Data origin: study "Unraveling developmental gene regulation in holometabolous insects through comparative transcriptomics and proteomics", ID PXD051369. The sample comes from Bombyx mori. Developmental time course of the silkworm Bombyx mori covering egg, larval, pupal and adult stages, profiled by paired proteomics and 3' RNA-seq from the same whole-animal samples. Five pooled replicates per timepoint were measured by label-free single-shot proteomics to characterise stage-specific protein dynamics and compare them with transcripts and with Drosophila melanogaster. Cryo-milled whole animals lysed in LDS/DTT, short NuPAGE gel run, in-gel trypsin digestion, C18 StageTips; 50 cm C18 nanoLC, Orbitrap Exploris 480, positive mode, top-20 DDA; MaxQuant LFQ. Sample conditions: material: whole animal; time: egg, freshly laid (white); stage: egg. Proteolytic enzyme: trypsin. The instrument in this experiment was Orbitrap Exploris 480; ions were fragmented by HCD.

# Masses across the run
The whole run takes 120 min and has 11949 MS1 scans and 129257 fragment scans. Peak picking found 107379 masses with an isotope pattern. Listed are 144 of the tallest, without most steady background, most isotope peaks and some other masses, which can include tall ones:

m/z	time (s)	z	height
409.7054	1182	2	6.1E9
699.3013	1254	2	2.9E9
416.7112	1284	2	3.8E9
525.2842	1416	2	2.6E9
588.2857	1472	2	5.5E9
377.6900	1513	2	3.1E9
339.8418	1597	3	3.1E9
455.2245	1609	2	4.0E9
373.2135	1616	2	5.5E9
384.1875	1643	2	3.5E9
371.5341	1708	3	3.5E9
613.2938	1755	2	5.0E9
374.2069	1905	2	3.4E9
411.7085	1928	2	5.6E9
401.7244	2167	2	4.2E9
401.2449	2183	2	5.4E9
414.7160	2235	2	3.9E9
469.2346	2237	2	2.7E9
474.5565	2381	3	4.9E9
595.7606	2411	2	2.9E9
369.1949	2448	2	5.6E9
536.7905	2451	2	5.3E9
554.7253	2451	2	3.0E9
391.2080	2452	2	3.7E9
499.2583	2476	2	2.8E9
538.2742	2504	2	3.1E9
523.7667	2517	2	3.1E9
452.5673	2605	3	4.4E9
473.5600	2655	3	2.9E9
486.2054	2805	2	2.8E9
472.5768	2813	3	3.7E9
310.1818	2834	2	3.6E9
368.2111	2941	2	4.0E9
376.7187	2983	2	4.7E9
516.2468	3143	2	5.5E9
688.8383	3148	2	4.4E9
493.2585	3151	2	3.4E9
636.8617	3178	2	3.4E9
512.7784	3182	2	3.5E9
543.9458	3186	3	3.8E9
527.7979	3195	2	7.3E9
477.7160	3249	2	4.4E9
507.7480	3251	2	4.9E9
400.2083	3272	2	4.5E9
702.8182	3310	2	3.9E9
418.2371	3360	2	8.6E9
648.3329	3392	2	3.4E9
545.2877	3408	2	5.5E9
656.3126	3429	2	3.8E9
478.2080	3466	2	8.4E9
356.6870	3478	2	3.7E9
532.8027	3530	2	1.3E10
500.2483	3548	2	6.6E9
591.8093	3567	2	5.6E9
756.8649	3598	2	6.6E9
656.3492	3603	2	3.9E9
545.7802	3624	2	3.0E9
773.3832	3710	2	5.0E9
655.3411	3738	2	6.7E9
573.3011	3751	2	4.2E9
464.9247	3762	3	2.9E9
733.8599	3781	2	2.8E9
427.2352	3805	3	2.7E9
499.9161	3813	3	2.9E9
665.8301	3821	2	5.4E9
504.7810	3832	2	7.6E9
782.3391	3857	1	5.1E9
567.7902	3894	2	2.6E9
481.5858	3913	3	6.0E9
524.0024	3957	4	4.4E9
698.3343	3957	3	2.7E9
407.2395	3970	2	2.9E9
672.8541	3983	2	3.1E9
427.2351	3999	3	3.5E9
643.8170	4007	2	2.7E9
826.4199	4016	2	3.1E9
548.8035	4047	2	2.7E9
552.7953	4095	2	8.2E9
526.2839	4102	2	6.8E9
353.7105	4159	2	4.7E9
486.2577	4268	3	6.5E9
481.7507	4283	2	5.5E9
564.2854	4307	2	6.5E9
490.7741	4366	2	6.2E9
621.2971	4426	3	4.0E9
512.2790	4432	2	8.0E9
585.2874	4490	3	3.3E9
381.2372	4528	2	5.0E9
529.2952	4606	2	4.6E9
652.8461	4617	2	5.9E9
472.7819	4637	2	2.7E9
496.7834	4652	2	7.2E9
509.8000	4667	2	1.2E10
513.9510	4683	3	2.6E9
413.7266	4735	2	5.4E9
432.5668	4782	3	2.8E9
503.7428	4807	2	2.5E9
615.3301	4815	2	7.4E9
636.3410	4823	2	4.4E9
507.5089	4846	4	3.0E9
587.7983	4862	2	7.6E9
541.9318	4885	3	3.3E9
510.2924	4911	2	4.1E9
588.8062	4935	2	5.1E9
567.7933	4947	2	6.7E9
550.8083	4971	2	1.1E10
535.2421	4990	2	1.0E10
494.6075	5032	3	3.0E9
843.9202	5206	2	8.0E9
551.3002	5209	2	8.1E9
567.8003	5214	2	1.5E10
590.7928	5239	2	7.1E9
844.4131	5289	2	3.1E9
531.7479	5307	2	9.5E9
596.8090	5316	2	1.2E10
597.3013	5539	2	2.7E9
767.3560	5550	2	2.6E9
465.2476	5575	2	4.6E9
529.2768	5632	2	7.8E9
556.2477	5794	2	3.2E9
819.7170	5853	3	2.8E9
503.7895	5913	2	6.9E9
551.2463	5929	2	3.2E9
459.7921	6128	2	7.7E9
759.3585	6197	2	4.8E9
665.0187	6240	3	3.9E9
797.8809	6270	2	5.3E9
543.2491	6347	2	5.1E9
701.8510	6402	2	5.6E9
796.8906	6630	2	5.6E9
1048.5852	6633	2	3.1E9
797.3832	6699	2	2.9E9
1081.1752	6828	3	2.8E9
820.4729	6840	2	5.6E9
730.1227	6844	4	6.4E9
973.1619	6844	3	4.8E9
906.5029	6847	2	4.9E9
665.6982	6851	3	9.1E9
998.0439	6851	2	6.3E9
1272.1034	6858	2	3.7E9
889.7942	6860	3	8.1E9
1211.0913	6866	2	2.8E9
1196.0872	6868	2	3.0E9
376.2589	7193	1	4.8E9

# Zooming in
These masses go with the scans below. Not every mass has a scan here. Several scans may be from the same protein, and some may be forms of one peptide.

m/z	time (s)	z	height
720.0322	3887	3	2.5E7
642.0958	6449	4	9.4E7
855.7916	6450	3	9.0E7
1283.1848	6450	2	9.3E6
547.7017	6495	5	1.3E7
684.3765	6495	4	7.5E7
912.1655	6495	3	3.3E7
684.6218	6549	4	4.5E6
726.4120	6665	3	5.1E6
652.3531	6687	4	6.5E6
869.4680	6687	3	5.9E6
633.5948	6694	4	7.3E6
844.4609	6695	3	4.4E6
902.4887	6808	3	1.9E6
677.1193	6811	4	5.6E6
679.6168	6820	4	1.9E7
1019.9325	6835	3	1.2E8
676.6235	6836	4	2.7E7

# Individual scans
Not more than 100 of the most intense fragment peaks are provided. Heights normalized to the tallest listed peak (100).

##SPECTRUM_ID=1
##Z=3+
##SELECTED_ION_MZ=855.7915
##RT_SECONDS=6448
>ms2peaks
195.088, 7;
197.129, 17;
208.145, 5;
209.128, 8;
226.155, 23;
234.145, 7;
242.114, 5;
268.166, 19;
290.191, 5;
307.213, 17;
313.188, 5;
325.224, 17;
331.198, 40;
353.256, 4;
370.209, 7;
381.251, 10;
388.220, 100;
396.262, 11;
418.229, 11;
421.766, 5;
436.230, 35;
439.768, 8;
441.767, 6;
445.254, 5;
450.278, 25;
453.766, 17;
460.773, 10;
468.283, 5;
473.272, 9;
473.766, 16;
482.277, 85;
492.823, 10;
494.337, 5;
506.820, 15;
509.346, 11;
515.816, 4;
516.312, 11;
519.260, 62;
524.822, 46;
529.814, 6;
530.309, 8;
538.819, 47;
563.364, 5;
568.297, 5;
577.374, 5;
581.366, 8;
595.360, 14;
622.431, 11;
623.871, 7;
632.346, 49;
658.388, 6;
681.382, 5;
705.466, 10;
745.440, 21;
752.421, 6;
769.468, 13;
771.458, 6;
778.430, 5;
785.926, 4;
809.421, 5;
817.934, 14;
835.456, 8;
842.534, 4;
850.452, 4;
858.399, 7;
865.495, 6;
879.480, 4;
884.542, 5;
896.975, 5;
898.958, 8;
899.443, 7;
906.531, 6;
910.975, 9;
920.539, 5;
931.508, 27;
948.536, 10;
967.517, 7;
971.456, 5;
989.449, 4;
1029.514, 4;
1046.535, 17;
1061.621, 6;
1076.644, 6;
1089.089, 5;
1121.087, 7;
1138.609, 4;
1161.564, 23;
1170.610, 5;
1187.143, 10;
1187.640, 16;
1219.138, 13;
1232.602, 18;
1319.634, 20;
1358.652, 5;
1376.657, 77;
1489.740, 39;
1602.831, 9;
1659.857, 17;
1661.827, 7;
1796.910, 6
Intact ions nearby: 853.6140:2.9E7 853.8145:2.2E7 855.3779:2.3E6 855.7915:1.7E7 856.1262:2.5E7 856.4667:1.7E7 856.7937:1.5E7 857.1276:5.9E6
Candidate: KPVALLM[+15.9949]HGLLGSADDWLLMGPSK
How sure: near certain
Source protein: Egg-specific protein (693022, Q17219)
Peak identities: y2 234.145; y3 331.198; y4 388.220; y5 519.260; y6 632.346; y8 931.508; y9 1046.535; y10 1161.564; y11 1232.602; y12 1319.634; y13 1376.657; y14 1489.740; y15 1602.831; y16 1659.857; y17 1796.910; y17++ 898.958; y21++ 1121.087; y22++ 1170.610; y23++ 1219.138; b2 226.155; b3 325.224; b4 396.262; b5 509.346; b6 622.431; b7 769.468; b8 906.531; b8++ 453.766; b9++ 482.277; b10++ 538.819; b11++ 595.360; b12++ 623.871; b16++ 817.934; b17++ 910.975; b18++ 967.517; y3-H2O 313.188; y4-H2O 370.209; y9-NH3 1029.514; y13-H2O 1358.652; y22-CH4SO++ 1138.609; y23-CH4SO++ 1187.143; b2-H2O 208.145; b2-NH3 209.128; b3-H2O 307.213; b7-CH4SO 705.466; b8-NH3++ 445.254; b9-H2O++ 473.272; b9-NH3++ 473.766; b10-H2O++ 529.814; b10-NH3++ 530.309; b13-H2O++ 658.388; b16-NH3++ 809.421; internal HG 195.088; internal PV 197.129; internal GPS 242.114; internal PVA 268.166; internal PVAL 381.251; internal PVALL 494.337; y23-CH4SO++ iso1 1187.640

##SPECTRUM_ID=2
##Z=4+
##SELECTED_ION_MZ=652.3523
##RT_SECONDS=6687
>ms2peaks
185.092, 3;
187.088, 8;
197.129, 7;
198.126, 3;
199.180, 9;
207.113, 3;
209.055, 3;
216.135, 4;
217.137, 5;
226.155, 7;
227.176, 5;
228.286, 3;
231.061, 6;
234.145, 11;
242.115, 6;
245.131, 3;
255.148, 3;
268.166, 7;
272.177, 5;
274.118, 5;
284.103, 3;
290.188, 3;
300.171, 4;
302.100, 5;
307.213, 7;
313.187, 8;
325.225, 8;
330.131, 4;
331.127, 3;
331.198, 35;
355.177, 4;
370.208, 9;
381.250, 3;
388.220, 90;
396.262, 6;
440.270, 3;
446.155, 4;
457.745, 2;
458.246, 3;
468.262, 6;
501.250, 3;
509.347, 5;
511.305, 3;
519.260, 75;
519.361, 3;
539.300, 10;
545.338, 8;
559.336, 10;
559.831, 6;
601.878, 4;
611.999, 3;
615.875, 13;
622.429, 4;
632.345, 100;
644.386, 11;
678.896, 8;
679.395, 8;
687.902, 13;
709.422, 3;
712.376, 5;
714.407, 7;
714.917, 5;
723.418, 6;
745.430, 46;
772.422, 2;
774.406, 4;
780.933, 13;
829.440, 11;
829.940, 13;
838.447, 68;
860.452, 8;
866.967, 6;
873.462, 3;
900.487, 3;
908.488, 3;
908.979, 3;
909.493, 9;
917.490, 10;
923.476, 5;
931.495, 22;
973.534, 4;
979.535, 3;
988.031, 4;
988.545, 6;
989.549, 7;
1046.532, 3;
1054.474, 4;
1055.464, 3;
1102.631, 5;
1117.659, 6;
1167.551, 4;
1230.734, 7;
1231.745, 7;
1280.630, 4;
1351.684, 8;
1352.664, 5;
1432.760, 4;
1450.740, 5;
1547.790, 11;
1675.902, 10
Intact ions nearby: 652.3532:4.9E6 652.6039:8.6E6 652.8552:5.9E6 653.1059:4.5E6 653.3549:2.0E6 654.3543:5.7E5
Against scan 1, this peptide measures about 41.03 Da heavier. Recurring here: that scan's b5, b6, y2, y3, y4, y5, y6 and y9. Shifted by that mass, divided by the ion's charge: that scan's b10++ to 559.336, b11++ to 615.875, b12++ to 644.386, b16++ to 838.447, b18++ to 988.031.
Candidate: KPVALLMH[+57.0215]GLLGSADDWLLMGPSK
How sure: toss-up
Alternatives: KPVALLM[+57.0215]HGLLGSADDWLLMGPSK - long shot
Localization is not certain.
Source protein: Egg-specific protein (693022, Q17219), if the peptide is right
Peak identities for the first candidate: y2 234.145; y3 331.198; y4 388.220; y5 519.260; y6 632.345; y7 745.430; y9 1046.532; b2 226.155; b3 325.225; b4 396.262; b5 509.347; b6 622.429; b10 1117.659; b10++ 559.336; b11 1230.734; b11++ 615.875; b12++ 644.386; b13++ 687.902; b14++ 723.418; b15++ 780.933; b16 1675.902; b16++ 838.447; b18++ 988.031; y2-H2O 216.135; y3-H2O 313.187; y4-H2O 370.208; y5-H2O 501.250; y8-NH3++ 457.745; b3-H2O 307.213; b13-H2O++ 678.896; b13-NH3++ 679.395; b15-NH3++ 772.422; b16-H2O++ 829.440; b16-NH3++ 829.940; internal PS 185.092; internal PV 197.129; internal LL-CO 199.180; internal LM-CO 217.137; internal LL 227.176; internal DD 231.061; internal GPS 242.115; internal LM 245.131; internal PVA 268.166; internal WL-CO 272.177; internal WL 300.171; internal ADD 302.100; internal GSAD 331.127; internal PVAL 381.250; y8-NH3++ iso1 458.246; b11 iso1 1231.745

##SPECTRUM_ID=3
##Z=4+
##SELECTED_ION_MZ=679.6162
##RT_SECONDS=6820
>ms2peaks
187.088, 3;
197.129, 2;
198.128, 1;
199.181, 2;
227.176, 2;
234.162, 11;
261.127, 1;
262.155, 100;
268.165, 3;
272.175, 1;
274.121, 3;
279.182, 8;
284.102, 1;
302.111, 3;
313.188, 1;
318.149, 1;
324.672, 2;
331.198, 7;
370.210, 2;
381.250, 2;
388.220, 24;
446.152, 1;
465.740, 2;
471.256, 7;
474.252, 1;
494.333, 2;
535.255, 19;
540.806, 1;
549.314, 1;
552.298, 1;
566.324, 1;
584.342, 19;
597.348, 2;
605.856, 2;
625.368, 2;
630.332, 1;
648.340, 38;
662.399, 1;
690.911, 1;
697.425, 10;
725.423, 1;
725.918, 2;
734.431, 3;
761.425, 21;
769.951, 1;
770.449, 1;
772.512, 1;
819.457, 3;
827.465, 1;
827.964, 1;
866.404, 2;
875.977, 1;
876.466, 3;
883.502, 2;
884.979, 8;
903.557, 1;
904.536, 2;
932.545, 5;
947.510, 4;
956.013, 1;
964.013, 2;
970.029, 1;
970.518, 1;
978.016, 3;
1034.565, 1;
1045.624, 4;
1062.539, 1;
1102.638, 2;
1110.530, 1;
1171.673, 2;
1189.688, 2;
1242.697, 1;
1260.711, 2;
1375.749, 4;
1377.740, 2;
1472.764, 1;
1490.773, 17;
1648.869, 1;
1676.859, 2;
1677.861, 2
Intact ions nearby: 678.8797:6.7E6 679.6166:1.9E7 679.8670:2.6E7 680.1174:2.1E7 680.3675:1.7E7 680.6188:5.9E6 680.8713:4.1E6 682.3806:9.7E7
Candidate: no peptide assigned

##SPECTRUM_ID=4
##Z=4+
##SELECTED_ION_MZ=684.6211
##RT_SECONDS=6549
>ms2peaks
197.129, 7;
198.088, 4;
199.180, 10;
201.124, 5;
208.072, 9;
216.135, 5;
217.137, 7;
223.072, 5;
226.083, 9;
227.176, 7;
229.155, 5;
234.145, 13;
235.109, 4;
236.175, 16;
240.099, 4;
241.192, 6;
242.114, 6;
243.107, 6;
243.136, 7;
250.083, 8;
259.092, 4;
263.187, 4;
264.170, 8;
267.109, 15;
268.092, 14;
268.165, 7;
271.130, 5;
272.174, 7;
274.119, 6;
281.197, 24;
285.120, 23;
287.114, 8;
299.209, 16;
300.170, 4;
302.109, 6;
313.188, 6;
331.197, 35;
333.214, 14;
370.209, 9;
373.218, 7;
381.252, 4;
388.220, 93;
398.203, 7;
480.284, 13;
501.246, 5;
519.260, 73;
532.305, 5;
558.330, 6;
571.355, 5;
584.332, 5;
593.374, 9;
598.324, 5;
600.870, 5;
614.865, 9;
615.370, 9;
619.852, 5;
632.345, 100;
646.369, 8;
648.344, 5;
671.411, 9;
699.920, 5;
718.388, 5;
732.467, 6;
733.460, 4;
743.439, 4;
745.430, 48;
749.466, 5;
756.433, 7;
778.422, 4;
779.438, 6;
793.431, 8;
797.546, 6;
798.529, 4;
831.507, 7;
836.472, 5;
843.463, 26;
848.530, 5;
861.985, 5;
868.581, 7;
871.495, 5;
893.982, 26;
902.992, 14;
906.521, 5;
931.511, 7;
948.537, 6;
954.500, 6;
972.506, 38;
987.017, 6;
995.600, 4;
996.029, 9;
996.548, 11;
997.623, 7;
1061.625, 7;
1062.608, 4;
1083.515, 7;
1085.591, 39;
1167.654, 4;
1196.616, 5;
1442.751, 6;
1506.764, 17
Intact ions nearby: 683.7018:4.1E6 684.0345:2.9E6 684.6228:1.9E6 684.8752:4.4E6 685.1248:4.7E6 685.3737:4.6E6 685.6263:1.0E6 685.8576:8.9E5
Candidate: [+42.0106]-KKPVALLM[+15.9949]HGLLGSADDWLLMGPSK
How sure: long shot
Source protein: Egg-specific protein (693022, Q17219), if the peptide is right
Peak identities: y2 234.145; y3 331.197; y4 388.220; y5 519.260; y6 632.345; y7 745.430; y7++ 373.218; y8 931.511; b2 299.209; b17++ 902.992; b18++ 996.029; y2-H2O 216.135; y3-H2O 313.188; y4-H2O 370.209; y5-H2O 501.246; b2-H2O 281.197; b10-H2O++ 558.330; b11-H2O++ 614.865; b12-H2O++ 671.411; b13-H2O++ 699.920; b14-H2O++ 743.439; b16-H2O++ 836.472; b17-H2O++ 893.982; b18-H2O++ 987.017; internal PV 197.129; internal LL-CO 199.180; internal LL 227.176; internal GPS 242.114; internal PVA 268.165; internal WL-CO 272.174; internal WL 300.170; internal PVAL 381.252; b11-H2O++ iso1 615.370

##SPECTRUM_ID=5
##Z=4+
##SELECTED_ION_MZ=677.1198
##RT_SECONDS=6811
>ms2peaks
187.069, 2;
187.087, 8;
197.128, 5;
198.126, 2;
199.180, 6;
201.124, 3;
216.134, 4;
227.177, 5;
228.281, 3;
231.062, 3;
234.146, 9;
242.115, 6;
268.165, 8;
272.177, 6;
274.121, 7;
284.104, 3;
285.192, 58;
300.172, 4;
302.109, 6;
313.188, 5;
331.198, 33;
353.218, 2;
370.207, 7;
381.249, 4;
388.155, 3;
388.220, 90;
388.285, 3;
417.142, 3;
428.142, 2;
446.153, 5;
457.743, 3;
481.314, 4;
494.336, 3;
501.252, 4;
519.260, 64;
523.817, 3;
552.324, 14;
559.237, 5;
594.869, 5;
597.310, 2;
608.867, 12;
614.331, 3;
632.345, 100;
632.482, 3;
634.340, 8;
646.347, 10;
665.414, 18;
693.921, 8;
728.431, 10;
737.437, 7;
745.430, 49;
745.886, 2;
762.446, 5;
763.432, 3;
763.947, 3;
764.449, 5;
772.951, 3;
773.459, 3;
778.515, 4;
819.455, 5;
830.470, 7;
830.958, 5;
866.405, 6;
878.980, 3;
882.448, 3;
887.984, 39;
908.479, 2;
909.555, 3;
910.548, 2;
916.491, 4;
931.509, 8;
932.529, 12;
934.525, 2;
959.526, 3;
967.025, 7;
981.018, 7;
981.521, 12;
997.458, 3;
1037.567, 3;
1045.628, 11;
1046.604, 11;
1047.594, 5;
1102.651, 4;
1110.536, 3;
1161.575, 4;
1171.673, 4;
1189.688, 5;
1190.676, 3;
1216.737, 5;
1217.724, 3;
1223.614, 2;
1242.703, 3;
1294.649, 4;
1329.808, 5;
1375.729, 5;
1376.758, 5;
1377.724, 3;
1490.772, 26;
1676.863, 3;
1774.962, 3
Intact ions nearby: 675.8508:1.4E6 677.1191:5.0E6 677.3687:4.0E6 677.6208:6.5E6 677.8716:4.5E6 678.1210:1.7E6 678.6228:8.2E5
Candidate: K[+27.9949]KPVALLMHGLLGSADDWLLMGPSK
How sure: toss-up
Alternatives: KK[+27.9949]PVALLMHGLLGSADDWLLMGPSK - long shot
Localization is not certain.
Source protein: Egg-specific protein (693022, Q17219)
Peak identities for the first candidate: y2 234.146; y3 331.198; y4 388.220; y5 519.260; y6 632.345; y7 745.430; y8 931.509; y10 1161.575; b2 285.192; b4 481.314; b7 778.515; b8 909.555; b9++ 523.817; b10++ 552.324; b11 1216.737; b11++ 608.867; b12 1329.808; b12++ 665.414; b13++ 693.921; b14++ 737.437; b15++ 772.951; b16++ 830.470; b17 1774.962; b17++ 887.984; b18++ 981.018; b19++ 1037.567; y2-H2O 216.134; y3-H2O 313.188; y4-H2O 370.207; y5-H2O 501.252; y6-H2O 614.331; y8-NH3++ 457.743; b2-NH3 268.165; b7-NH3++ 381.249; b14-H2O++ 728.431; b15-H2O++ 763.947; b15-NH3++ 764.449; b17-H2O++ 878.980; internal PV 197.128; internal LL-CO 199.180; internal LL 227.177; internal DD 231.062; internal GPS 242.115; internal WL-CO 272.177; internal WL 300.172; internal DDW 417.142; internal PVALL 494.336; b15++ iso1 773.459; b18++ iso1 981.521

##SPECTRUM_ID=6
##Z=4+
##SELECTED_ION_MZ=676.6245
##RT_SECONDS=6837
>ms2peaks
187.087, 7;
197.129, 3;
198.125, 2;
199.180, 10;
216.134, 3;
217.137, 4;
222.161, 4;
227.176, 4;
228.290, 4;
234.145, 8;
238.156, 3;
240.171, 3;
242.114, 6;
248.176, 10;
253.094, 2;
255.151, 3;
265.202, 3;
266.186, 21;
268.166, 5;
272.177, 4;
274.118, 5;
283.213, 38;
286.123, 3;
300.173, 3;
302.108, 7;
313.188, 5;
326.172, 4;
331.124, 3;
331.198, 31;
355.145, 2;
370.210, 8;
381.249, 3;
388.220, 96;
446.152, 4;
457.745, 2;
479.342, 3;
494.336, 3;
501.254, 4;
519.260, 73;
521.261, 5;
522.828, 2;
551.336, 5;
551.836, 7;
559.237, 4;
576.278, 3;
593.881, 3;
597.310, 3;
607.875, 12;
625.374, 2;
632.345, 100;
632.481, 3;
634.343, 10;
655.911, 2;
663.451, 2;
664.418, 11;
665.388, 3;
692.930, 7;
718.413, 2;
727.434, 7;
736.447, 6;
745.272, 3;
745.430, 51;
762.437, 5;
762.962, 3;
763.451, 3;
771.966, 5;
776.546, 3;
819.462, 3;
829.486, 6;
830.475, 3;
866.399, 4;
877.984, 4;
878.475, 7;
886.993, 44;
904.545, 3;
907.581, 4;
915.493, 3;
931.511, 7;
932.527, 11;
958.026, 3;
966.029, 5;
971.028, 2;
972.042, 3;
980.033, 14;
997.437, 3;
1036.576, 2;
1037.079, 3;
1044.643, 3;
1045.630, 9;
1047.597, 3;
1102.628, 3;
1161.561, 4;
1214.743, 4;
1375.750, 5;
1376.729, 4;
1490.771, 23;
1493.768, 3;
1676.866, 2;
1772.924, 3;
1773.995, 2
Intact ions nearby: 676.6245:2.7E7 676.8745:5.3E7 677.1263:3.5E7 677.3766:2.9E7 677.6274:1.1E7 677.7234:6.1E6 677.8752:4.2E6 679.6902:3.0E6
Relative to scan 1, the neutral mass is about 138.12 Da heavier. The peaks in common include that scan's y2, y3, y4, y5, y6, y8 and y10. Moved by the same mass, divided by the ion's charge: scan 1's b7 to 907.581 (b8 here), b8 to 1044.643 (b9 here), b8++ to 522.828 (b9++ here), b9++ to 551.336 (b10++ here), b10++ to 607.875 (b11++ here).
Candidate: [+26.0157]-KKPVALLMHGLLGSADDWLLMGPSK
How sure: likely
Source protein: Egg-specific protein (693022, Q17219), if the peptide is right
Peak identities: y2 234.145; y3 331.198; y4 388.220; y5 519.260; y6 632.345; y7 745.430; y8 931.511; y10 1161.561; b2 283.213; b4++ 240.171; b6 663.451; b7 776.546; b8 907.581; b9 1044.643; b9++ 522.828; b10++ 551.336; b11 1214.743; b11++ 607.875; b12++ 664.418; b13++ 692.930; b14++ 736.447; b15++ 771.966; b16++ 829.486; b17++ 886.993; b18++ 980.033; b19++ 1036.576; y2-H2O 216.134; y3-H2O 313.188; y4-H2O 370.210; y5-H2O 501.254; y8-NH3++ 457.745; b2-H2O 265.202; b2-NH3 266.186; b12-NH3++ 655.911; b14-H2O++ 727.434; b15-H2O++ 762.962; b15-NH3++ 763.451; b17-H2O++ 877.984; b17-NH3++ 878.475; b18-H2O++ 971.028; internal PV 197.129; internal LL-CO 199.180; internal LL 227.176; internal GPS 242.114; internal PVA 268.166; internal WL-CO 272.177; internal MGP 286.123; internal WL 300.173; internal GSAD 331.124; internal PVAL 381.249; internal PVALL 494.336; internal PVALLM 625.374; b19++ iso1 1037.079

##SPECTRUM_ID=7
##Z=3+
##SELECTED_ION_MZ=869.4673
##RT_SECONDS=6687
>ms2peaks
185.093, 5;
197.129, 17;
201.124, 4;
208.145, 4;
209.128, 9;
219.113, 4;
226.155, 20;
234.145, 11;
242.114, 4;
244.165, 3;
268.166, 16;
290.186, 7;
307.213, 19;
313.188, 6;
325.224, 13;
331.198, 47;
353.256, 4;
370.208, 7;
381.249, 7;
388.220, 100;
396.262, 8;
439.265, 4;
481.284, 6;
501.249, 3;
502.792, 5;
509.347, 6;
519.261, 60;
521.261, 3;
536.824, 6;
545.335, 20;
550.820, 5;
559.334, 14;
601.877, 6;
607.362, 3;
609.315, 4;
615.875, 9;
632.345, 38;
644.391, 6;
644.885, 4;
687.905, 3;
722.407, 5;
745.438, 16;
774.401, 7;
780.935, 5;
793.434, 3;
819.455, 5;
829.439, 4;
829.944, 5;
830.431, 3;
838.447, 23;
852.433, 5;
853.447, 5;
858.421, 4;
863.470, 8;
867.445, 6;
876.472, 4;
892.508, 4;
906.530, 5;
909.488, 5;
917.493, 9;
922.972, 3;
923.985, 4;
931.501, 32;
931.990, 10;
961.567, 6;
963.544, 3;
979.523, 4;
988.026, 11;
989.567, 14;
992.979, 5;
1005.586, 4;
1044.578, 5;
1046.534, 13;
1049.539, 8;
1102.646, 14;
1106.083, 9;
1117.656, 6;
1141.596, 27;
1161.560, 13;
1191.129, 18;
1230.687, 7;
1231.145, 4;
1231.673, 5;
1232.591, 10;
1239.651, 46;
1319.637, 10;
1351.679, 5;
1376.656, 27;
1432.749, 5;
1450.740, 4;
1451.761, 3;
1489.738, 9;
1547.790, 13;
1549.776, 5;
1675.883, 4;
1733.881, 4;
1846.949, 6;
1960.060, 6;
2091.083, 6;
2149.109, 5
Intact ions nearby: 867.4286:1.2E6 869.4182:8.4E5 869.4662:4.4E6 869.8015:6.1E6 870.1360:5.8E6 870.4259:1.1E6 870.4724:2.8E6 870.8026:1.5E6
Compared with scan 1, the neutral mass is about 41.03 Da heavier. Recurring here: that scan's y6, y8, y9, y10, y11, y12, y13 and y14. Shifted by that mass, divided by the ion's charge: that scan's b9++ to 502.792, b10++ to 559.334, b11++ to 615.875, b12++ to 644.391, b16++ to 838.447.
Candidate: KPVALLMH[+57.0215]GLLGSADDWLLMGPSK
How sure: toss-up
Alternatives: KPVALLM[+57.0215]HGLLGSADDWLLMGPSK - long shot
Localization is not certain.
Source protein: Egg-specific protein (693022, Q17219), if the peptide is right
Peak identities for the first candidate: y2 234.145; y3 331.198; y4 388.220; y5 519.261; y6 632.345; y7 745.438; y8 931.501; y9 1046.534; y10 1161.560; y11 1232.591; y12 1319.637; y13 1376.656; y14 1489.738; y16++ 830.431; y18++ 992.979; y19++ 1049.539; y20++ 1106.083; y21++ 1141.596; y22++ 1191.129; y23++ 1239.651; b2 226.155; b3 325.224; b4 396.262; b5 509.347; b9++ 502.792; b10 1117.656; b10++ 559.334; b11++ 615.875; b12++ 644.391; b13++ 687.905; b15++ 780.935; b16 1675.883; b16++ 838.447; b18++ 988.026; b19++ 1044.578; y3-H2O 313.188; y4-H2O 370.208; y5-H2O 501.249; y23-NH3++ 1231.145; b2-H2O 208.145; b2-NH3 209.128; b3-H2O 307.213; b10-NH3++ 550.820; b11-NH3++ 607.362; b16-H2O++ 829.439; b16-NH3++ 829.944; b17-NH3++ 922.972; b18-NH3++ 979.523; precursor-H2O+++ 863.470; internal PS 185.093; internal PV 197.129; internal GPS 242.114; internal PVA 268.166; internal PVAL 381.249

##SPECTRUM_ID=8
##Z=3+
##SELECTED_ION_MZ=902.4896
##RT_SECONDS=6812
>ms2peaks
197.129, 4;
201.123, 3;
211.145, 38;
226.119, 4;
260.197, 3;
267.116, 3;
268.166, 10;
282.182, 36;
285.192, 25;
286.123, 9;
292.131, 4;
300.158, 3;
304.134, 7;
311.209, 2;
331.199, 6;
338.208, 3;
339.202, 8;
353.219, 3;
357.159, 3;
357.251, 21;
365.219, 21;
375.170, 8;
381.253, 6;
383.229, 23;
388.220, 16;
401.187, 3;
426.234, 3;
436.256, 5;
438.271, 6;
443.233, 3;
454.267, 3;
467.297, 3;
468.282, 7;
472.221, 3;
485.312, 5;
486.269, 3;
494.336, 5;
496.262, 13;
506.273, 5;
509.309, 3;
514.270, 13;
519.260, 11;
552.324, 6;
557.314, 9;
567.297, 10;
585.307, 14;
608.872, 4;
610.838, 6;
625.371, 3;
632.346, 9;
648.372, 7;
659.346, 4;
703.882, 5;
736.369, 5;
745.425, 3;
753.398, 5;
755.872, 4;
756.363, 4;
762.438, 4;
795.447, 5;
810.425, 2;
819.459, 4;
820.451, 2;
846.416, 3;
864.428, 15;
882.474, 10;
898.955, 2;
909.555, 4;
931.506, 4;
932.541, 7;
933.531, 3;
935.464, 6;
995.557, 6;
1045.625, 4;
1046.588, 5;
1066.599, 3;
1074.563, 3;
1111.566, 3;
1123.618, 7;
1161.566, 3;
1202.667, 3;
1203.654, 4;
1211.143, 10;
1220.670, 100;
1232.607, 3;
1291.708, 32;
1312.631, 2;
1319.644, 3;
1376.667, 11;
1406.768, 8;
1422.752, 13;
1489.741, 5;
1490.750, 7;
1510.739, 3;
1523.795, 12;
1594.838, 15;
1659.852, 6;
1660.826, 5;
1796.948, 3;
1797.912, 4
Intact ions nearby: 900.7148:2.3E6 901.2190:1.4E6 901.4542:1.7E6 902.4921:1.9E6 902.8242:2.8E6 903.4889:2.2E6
Relative to scan 1, this peptide measures about 140.09 Da heavier. The peaks in common include that scan's y8, y10, y11, y12, y13, y14, y16 and y17++. Moved by the same mass, divided by the ion's charge: scan 1's b7 to 909.555 (b8 here), b9++ to 552.324 (b10++ here), b10++ to 608.872 (b11++ here).
Candidate: K[+27.9949]KPVALLMHGLLGSADDWLLMGPSK
How sure: very likely
Source protein: Egg-specific protein (693022, Q17219)
Peak identities: y3 331.199; y4 388.220; y5 519.260; y6 632.346; y7 745.425; y8 931.506; y10 1161.566; y11 1232.607; y12 1319.644; y13 1376.667; y14 1489.741; y16 1659.852; y17++ 898.955; y23++ 1211.143; b2 285.192; b8 909.555; b10++ 552.324; b11++ 608.872; y14-H2O++ 736.369; b2-NH3 268.166; b3-NH3 365.219; b7-NH3++ 381.253; internal MGP 286.123; internal PVALL 494.336; y14 iso1 1490.750

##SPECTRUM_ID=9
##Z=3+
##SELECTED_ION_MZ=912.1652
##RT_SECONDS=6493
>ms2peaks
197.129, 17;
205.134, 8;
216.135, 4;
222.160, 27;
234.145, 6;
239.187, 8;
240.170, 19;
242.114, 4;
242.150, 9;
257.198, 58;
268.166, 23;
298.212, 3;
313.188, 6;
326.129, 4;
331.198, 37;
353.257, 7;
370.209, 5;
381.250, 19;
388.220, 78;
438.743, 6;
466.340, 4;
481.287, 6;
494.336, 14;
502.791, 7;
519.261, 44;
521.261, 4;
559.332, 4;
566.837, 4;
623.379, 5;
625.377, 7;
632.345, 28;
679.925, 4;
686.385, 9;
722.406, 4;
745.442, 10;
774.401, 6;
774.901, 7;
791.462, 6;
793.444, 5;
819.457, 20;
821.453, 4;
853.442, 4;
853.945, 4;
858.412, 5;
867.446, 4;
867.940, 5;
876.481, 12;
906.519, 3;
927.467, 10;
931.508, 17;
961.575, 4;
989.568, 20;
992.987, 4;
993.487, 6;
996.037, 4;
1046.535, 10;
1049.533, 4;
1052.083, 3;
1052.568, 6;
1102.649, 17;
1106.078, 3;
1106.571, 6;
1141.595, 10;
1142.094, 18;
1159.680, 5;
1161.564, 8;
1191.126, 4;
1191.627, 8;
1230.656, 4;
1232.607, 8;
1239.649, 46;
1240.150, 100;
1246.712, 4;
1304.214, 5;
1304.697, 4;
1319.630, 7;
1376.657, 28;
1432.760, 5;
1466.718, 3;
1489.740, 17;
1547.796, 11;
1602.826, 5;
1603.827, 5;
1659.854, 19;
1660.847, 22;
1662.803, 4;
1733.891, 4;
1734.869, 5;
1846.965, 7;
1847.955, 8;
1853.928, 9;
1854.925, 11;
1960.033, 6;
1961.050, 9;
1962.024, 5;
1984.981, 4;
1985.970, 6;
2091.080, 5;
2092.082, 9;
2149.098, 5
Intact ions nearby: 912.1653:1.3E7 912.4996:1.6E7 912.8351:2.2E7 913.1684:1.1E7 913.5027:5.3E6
Relative to scan 8, the neutral mass is about 29.03 Da heavier. The peaks in common include that scan's y6, y8, y10, y11, y12, y13, y14 and y16. Moved by the same mass, divided by the ion's charge: scan 8's b10++ to 566.837, b11++ to 623.379.
Candidate: KKPVALLMH[+57.0215]GLLGSADDWLLMGPSK
How sure: very likely
Source protein: Egg-specific protein (693022, Q17219)
Peak identities: y2 234.145; y3 331.198; y4 388.220; y5 519.261; y6 632.345; y8 931.508; y9 1046.535; y10 1161.564; y11 1232.607; y12 1319.630; y13 1376.657; y14 1489.740; y15 1602.826; y16 1659.854; y17 1853.928; y17++ 927.467; y18 1984.981; y18++ 992.987; y19++ 1049.533; y20++ 1106.078; y21++ 1141.595; y22++ 1191.126; y23++ 1239.649; b2 257.198; b10++ 566.837; b11++ 623.379; b12++ 679.925; b19++ 1052.083; y2-H2O 216.135; y3-H2O 313.188; y4-H2O 370.209; y23-H2O++ 1230.656; b2-H2O 239.187; b2-NH3 240.170; internal PV 197.129; internal GPS 242.114; internal PVA 268.166; internal ALL 298.212; internal MH[+57.0215] 326.129; internal PVAL 381.250; internal PVALL 494.336; internal PVALLM 625.377; y18++ iso1 993.487; y20++ iso1 1106.571; y21++ iso1 1142.094; y22++ iso1 1191.627; y23++ iso1 1240.150; y15 iso1 1603.827; y16 iso1 1660.847; y17 iso1 1854.925; y18 iso1 1985.970

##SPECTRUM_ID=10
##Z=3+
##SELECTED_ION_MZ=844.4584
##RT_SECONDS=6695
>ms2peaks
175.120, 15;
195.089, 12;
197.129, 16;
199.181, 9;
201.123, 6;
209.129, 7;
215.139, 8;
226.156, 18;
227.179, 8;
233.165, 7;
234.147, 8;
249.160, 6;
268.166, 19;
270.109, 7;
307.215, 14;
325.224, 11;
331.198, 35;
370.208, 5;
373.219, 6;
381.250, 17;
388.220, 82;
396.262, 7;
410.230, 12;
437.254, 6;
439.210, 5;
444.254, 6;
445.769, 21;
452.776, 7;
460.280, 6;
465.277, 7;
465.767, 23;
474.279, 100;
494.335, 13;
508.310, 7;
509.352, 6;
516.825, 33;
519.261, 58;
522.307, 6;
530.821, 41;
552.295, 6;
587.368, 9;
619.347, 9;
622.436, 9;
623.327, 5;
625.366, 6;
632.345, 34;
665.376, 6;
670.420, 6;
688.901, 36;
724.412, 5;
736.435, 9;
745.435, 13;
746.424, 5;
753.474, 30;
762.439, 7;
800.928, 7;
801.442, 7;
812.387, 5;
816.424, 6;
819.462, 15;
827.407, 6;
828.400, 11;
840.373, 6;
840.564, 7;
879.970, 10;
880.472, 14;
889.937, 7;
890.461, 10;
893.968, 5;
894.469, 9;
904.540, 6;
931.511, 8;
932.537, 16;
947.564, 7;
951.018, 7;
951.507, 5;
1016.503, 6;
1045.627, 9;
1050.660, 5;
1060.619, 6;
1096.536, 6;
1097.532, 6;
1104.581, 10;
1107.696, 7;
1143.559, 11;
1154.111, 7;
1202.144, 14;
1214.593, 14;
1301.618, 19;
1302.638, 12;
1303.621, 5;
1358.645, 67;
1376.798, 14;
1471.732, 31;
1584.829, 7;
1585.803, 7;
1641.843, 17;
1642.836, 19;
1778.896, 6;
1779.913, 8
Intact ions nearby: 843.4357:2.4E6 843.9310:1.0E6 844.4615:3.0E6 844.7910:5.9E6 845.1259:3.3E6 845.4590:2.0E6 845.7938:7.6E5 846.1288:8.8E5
Candidate: KPVALLMHGLLGSAD[-18.0106]DWLLMGPSK
How sure: toss-up
Alternatives: KPVALLMHGLLGSADD[-18.0106]WLLMGPSK - toss-up
Localization is not certain.
Source protein: Egg-specific protein (693022, Q17219)
Peak identities for the first candidate: y2 234.147; y3 331.198; y4 388.220; y5 519.261; y6 632.345; y7 745.435; y7++ 373.219; y8 931.511; y10 1143.559; y11 1214.593; y12 1301.618; y13 1358.645; y14 1471.732; y15 1584.829; y16 1641.843; y17 1778.896; y17++ 889.937; y23++ 1202.144; b2 226.156; b3 325.224; b4 396.262; b5 509.352; b6 622.436; b7 753.474; b8++ 445.769; b9 947.564; b9++ 474.279; b10++ 530.821; b11++ 587.368; b16++ 800.928; b17++ 893.968; y4-H2O 370.208; b2-NH3 209.129; b3-H2O 307.215; b7-NH3 736.435; b8-NH3++ 437.254; b9-H2O++ 465.277; b9-NH3++ 465.767; b10-NH3++ 522.307; internal HG 195.089; internal PV 197.129; internal PVA 268.166; internal PVAL 381.250; internal LMHG 439.210; internal PVALL 494.335; b17++ iso1 894.469; y16 iso1 1642.836; y17 iso1 1779.913

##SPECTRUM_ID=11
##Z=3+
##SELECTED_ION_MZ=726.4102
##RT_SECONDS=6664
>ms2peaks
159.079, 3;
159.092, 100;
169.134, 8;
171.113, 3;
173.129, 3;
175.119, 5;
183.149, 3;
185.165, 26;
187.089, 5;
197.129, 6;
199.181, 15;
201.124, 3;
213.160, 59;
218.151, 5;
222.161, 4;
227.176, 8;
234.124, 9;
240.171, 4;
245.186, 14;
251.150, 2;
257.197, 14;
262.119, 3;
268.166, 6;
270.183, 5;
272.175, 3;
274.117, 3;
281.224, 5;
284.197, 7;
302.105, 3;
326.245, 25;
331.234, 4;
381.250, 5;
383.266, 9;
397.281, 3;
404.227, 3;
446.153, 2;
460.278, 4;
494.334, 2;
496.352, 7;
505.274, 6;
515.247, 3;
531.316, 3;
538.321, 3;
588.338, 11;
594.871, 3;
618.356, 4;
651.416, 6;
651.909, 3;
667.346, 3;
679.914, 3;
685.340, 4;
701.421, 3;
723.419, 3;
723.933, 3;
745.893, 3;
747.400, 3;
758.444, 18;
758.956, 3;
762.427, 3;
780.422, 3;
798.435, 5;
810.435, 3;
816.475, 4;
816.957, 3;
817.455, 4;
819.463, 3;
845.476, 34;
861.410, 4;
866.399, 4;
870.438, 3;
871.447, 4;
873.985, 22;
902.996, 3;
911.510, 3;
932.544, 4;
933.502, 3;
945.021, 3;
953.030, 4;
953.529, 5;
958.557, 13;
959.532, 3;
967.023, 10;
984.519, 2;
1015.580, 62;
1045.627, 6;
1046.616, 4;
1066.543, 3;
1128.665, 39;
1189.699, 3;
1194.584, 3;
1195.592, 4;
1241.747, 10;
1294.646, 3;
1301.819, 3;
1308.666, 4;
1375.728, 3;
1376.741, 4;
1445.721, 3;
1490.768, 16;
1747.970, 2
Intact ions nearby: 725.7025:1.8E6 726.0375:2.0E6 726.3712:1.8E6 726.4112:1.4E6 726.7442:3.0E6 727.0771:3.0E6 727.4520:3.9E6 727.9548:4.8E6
Candidate: KKPVALLMHGLLGSADDWLL
How sure: very likely
Source protein: Egg-specific protein (693022, Q17219)
Peak identities: y2 245.186; b2 257.197; b10++ 538.321; b11++ 594.871; b12 1301.819; b12++ 651.416; b13++ 679.914; b15++ 758.956; b16++ 816.475; b17++ 873.985; b18++ 967.023; y2-H2O 227.176; b2-NH3 240.171; internal PVA 268.166; internal VAL 284.197; internal PVAL 381.250; internal VALL 397.281; internal PVALL 494.334; immonium W 159.092

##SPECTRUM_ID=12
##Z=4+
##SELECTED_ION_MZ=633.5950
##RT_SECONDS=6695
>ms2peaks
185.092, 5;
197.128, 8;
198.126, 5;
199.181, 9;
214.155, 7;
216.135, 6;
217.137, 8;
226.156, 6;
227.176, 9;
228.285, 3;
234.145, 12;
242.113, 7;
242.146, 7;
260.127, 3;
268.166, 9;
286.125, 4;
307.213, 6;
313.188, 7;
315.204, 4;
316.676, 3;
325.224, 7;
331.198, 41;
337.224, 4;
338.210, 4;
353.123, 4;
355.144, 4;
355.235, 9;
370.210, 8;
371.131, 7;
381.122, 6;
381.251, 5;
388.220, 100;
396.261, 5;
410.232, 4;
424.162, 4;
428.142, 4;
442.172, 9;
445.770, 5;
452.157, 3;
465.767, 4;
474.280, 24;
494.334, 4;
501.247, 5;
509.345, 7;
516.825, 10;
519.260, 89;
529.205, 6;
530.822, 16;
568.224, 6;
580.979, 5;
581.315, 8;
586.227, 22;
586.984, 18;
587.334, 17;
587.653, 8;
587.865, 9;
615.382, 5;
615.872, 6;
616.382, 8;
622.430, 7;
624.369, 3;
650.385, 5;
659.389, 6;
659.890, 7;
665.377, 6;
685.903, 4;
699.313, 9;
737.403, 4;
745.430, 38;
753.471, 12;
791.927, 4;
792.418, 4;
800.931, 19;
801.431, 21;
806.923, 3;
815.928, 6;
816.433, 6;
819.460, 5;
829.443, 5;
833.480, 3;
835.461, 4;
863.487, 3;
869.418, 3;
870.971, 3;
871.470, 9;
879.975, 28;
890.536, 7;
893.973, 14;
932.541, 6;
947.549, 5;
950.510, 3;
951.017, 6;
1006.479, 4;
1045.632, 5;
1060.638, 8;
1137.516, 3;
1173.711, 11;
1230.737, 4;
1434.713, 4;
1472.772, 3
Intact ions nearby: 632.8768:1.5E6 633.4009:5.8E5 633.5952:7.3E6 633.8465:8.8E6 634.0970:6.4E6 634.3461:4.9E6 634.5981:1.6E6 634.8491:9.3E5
Compared with scan 1, this peptide measures about 34.00 Da lighter. Recurring here: scan 1's b3, b4, b5, b6, y2, y3, y4 and y5. Shifted by that mass, divided by the ion's charge: that scan's b16++ to 800.931, b17++ to 893.973, b18++ to 950.510.
Candidate: KPVALLMHGLLGS[-18.0106]ADDWLLMGPSK
How sure: likely
Alternatives: KPVALLMHGLLGSADD[-18.0106]WLLMGPSK - long shot; KPVALLMHGLLGSAD[-18.0106]DWLLMGPSK - long shot
Localization is not certain.
Source protein: Egg-specific protein (693022, Q17219)
Peak identities for the first candidate: y2 234.145; y3 331.198; y4 388.220; y5 519.260; y6++ 316.676; y7 745.430; b2 226.156; b3 325.224; b4 396.261; b5 509.345; b6 622.430; b7 753.471; b8 890.536; b8++ 445.770; b9 947.549; b9++ 474.280; b10 1060.638; b10++ 530.822; b11 1173.711; b12 1230.737; b12++ 615.872; b13++ 650.385; b14++ 685.903; b16++ 800.931; b17++ 893.973; b18++ 950.510; y2-H2O 216.135; y3-H2O 313.188; y4-H2O 370.210; y5-H2O 501.247; b3-H2O 307.213; b9-NH3++ 465.767; b16-H2O++ 791.927; b16-NH3++ 792.418; internal PS 185.092; internal PV 197.128; internal LL-CO 199.181; internal LL 227.176; internal GPS 242.113; internal PVA 268.166; internal PVAL 381.251; internal PVALL 494.334; b16++ iso1 801.431; b18++ iso1 951.017

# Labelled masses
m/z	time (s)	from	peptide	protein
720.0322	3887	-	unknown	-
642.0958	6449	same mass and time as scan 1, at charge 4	KPVALLM[+15.9949]HGLLGSADDWLLMGPSK	Egg-specific protein (Q17219)
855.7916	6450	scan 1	KPVALLM[+15.9949]HGLLGSADDWLLMGPSK	Egg-specific protein (Q17219)
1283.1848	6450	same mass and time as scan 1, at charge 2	KPVALLM[+15.9949]HGLLGSADDWLLMGPSK	Egg-specific protein (Q17219)
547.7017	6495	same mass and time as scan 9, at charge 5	KKPVALLMH[+57.0215]GLLGSADDWLLMGPSK	Egg-specific protein (Q17219)
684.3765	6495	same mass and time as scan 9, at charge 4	KKPVALLMH[+57.0215]GLLGSADDWLLMGPSK	Egg-specific protein (Q17219)
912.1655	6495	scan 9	KKPVALLMH[+57.0215]GLLGSADDWLLMGPSK	Egg-specific protein (Q17219)
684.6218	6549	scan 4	[+42.0106]-KKPVALLM[+15.9949]HGLLGSADDWLLMGPSK (only a guess)	Egg-specific protein (Q17219), if the peptide is right
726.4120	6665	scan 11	KKPVALLMHGLLGSADDWLL	Egg-specific protein (Q17219)
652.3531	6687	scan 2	KPVALLMH[+57.0215]GLLGSADDWLLMGPSK (uncertain)	Egg-specific protein (Q17219), if the peptide is right
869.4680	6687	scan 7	KPVALLMH[+57.0215]GLLGSADDWLLMGPSK (uncertain)	Egg-specific protein (Q17219), if the peptide is right
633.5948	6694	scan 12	KPVALLMHGLLGS[-18.0106]ADDWLLMGPSK (site uncertain)	Egg-specific protein (Q17219)
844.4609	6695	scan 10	KPVALLMHGLLGSAD[-18.0106]DWLLMGPSK (site uncertain)	Egg-specific protein (Q17219)
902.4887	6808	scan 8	K[+27.9949]KPVALLMHGLLGSADDWLLMGPSK	Egg-specific protein (Q17219)
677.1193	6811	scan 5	K[+27.9949]KPVALLMHGLLGSADDWLLMGPSK (site uncertain)	Egg-specific protein (Q17219)
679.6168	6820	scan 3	unknown	-
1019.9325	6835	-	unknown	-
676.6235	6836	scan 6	[+26.0157]-KKPVALLMHGLLGSADDWLLMGPSK (uncertain)	Egg-specific protein (Q17219), if the peptide is right

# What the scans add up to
- Scans 1, 5, 8, 9, 10, 11 and 12: 3 peptides of Egg-specific protein (693022, Q17219). These scans cover residues 232-256 of its 559 residues. Scans 2, 4, 6 and 7 may belong here too.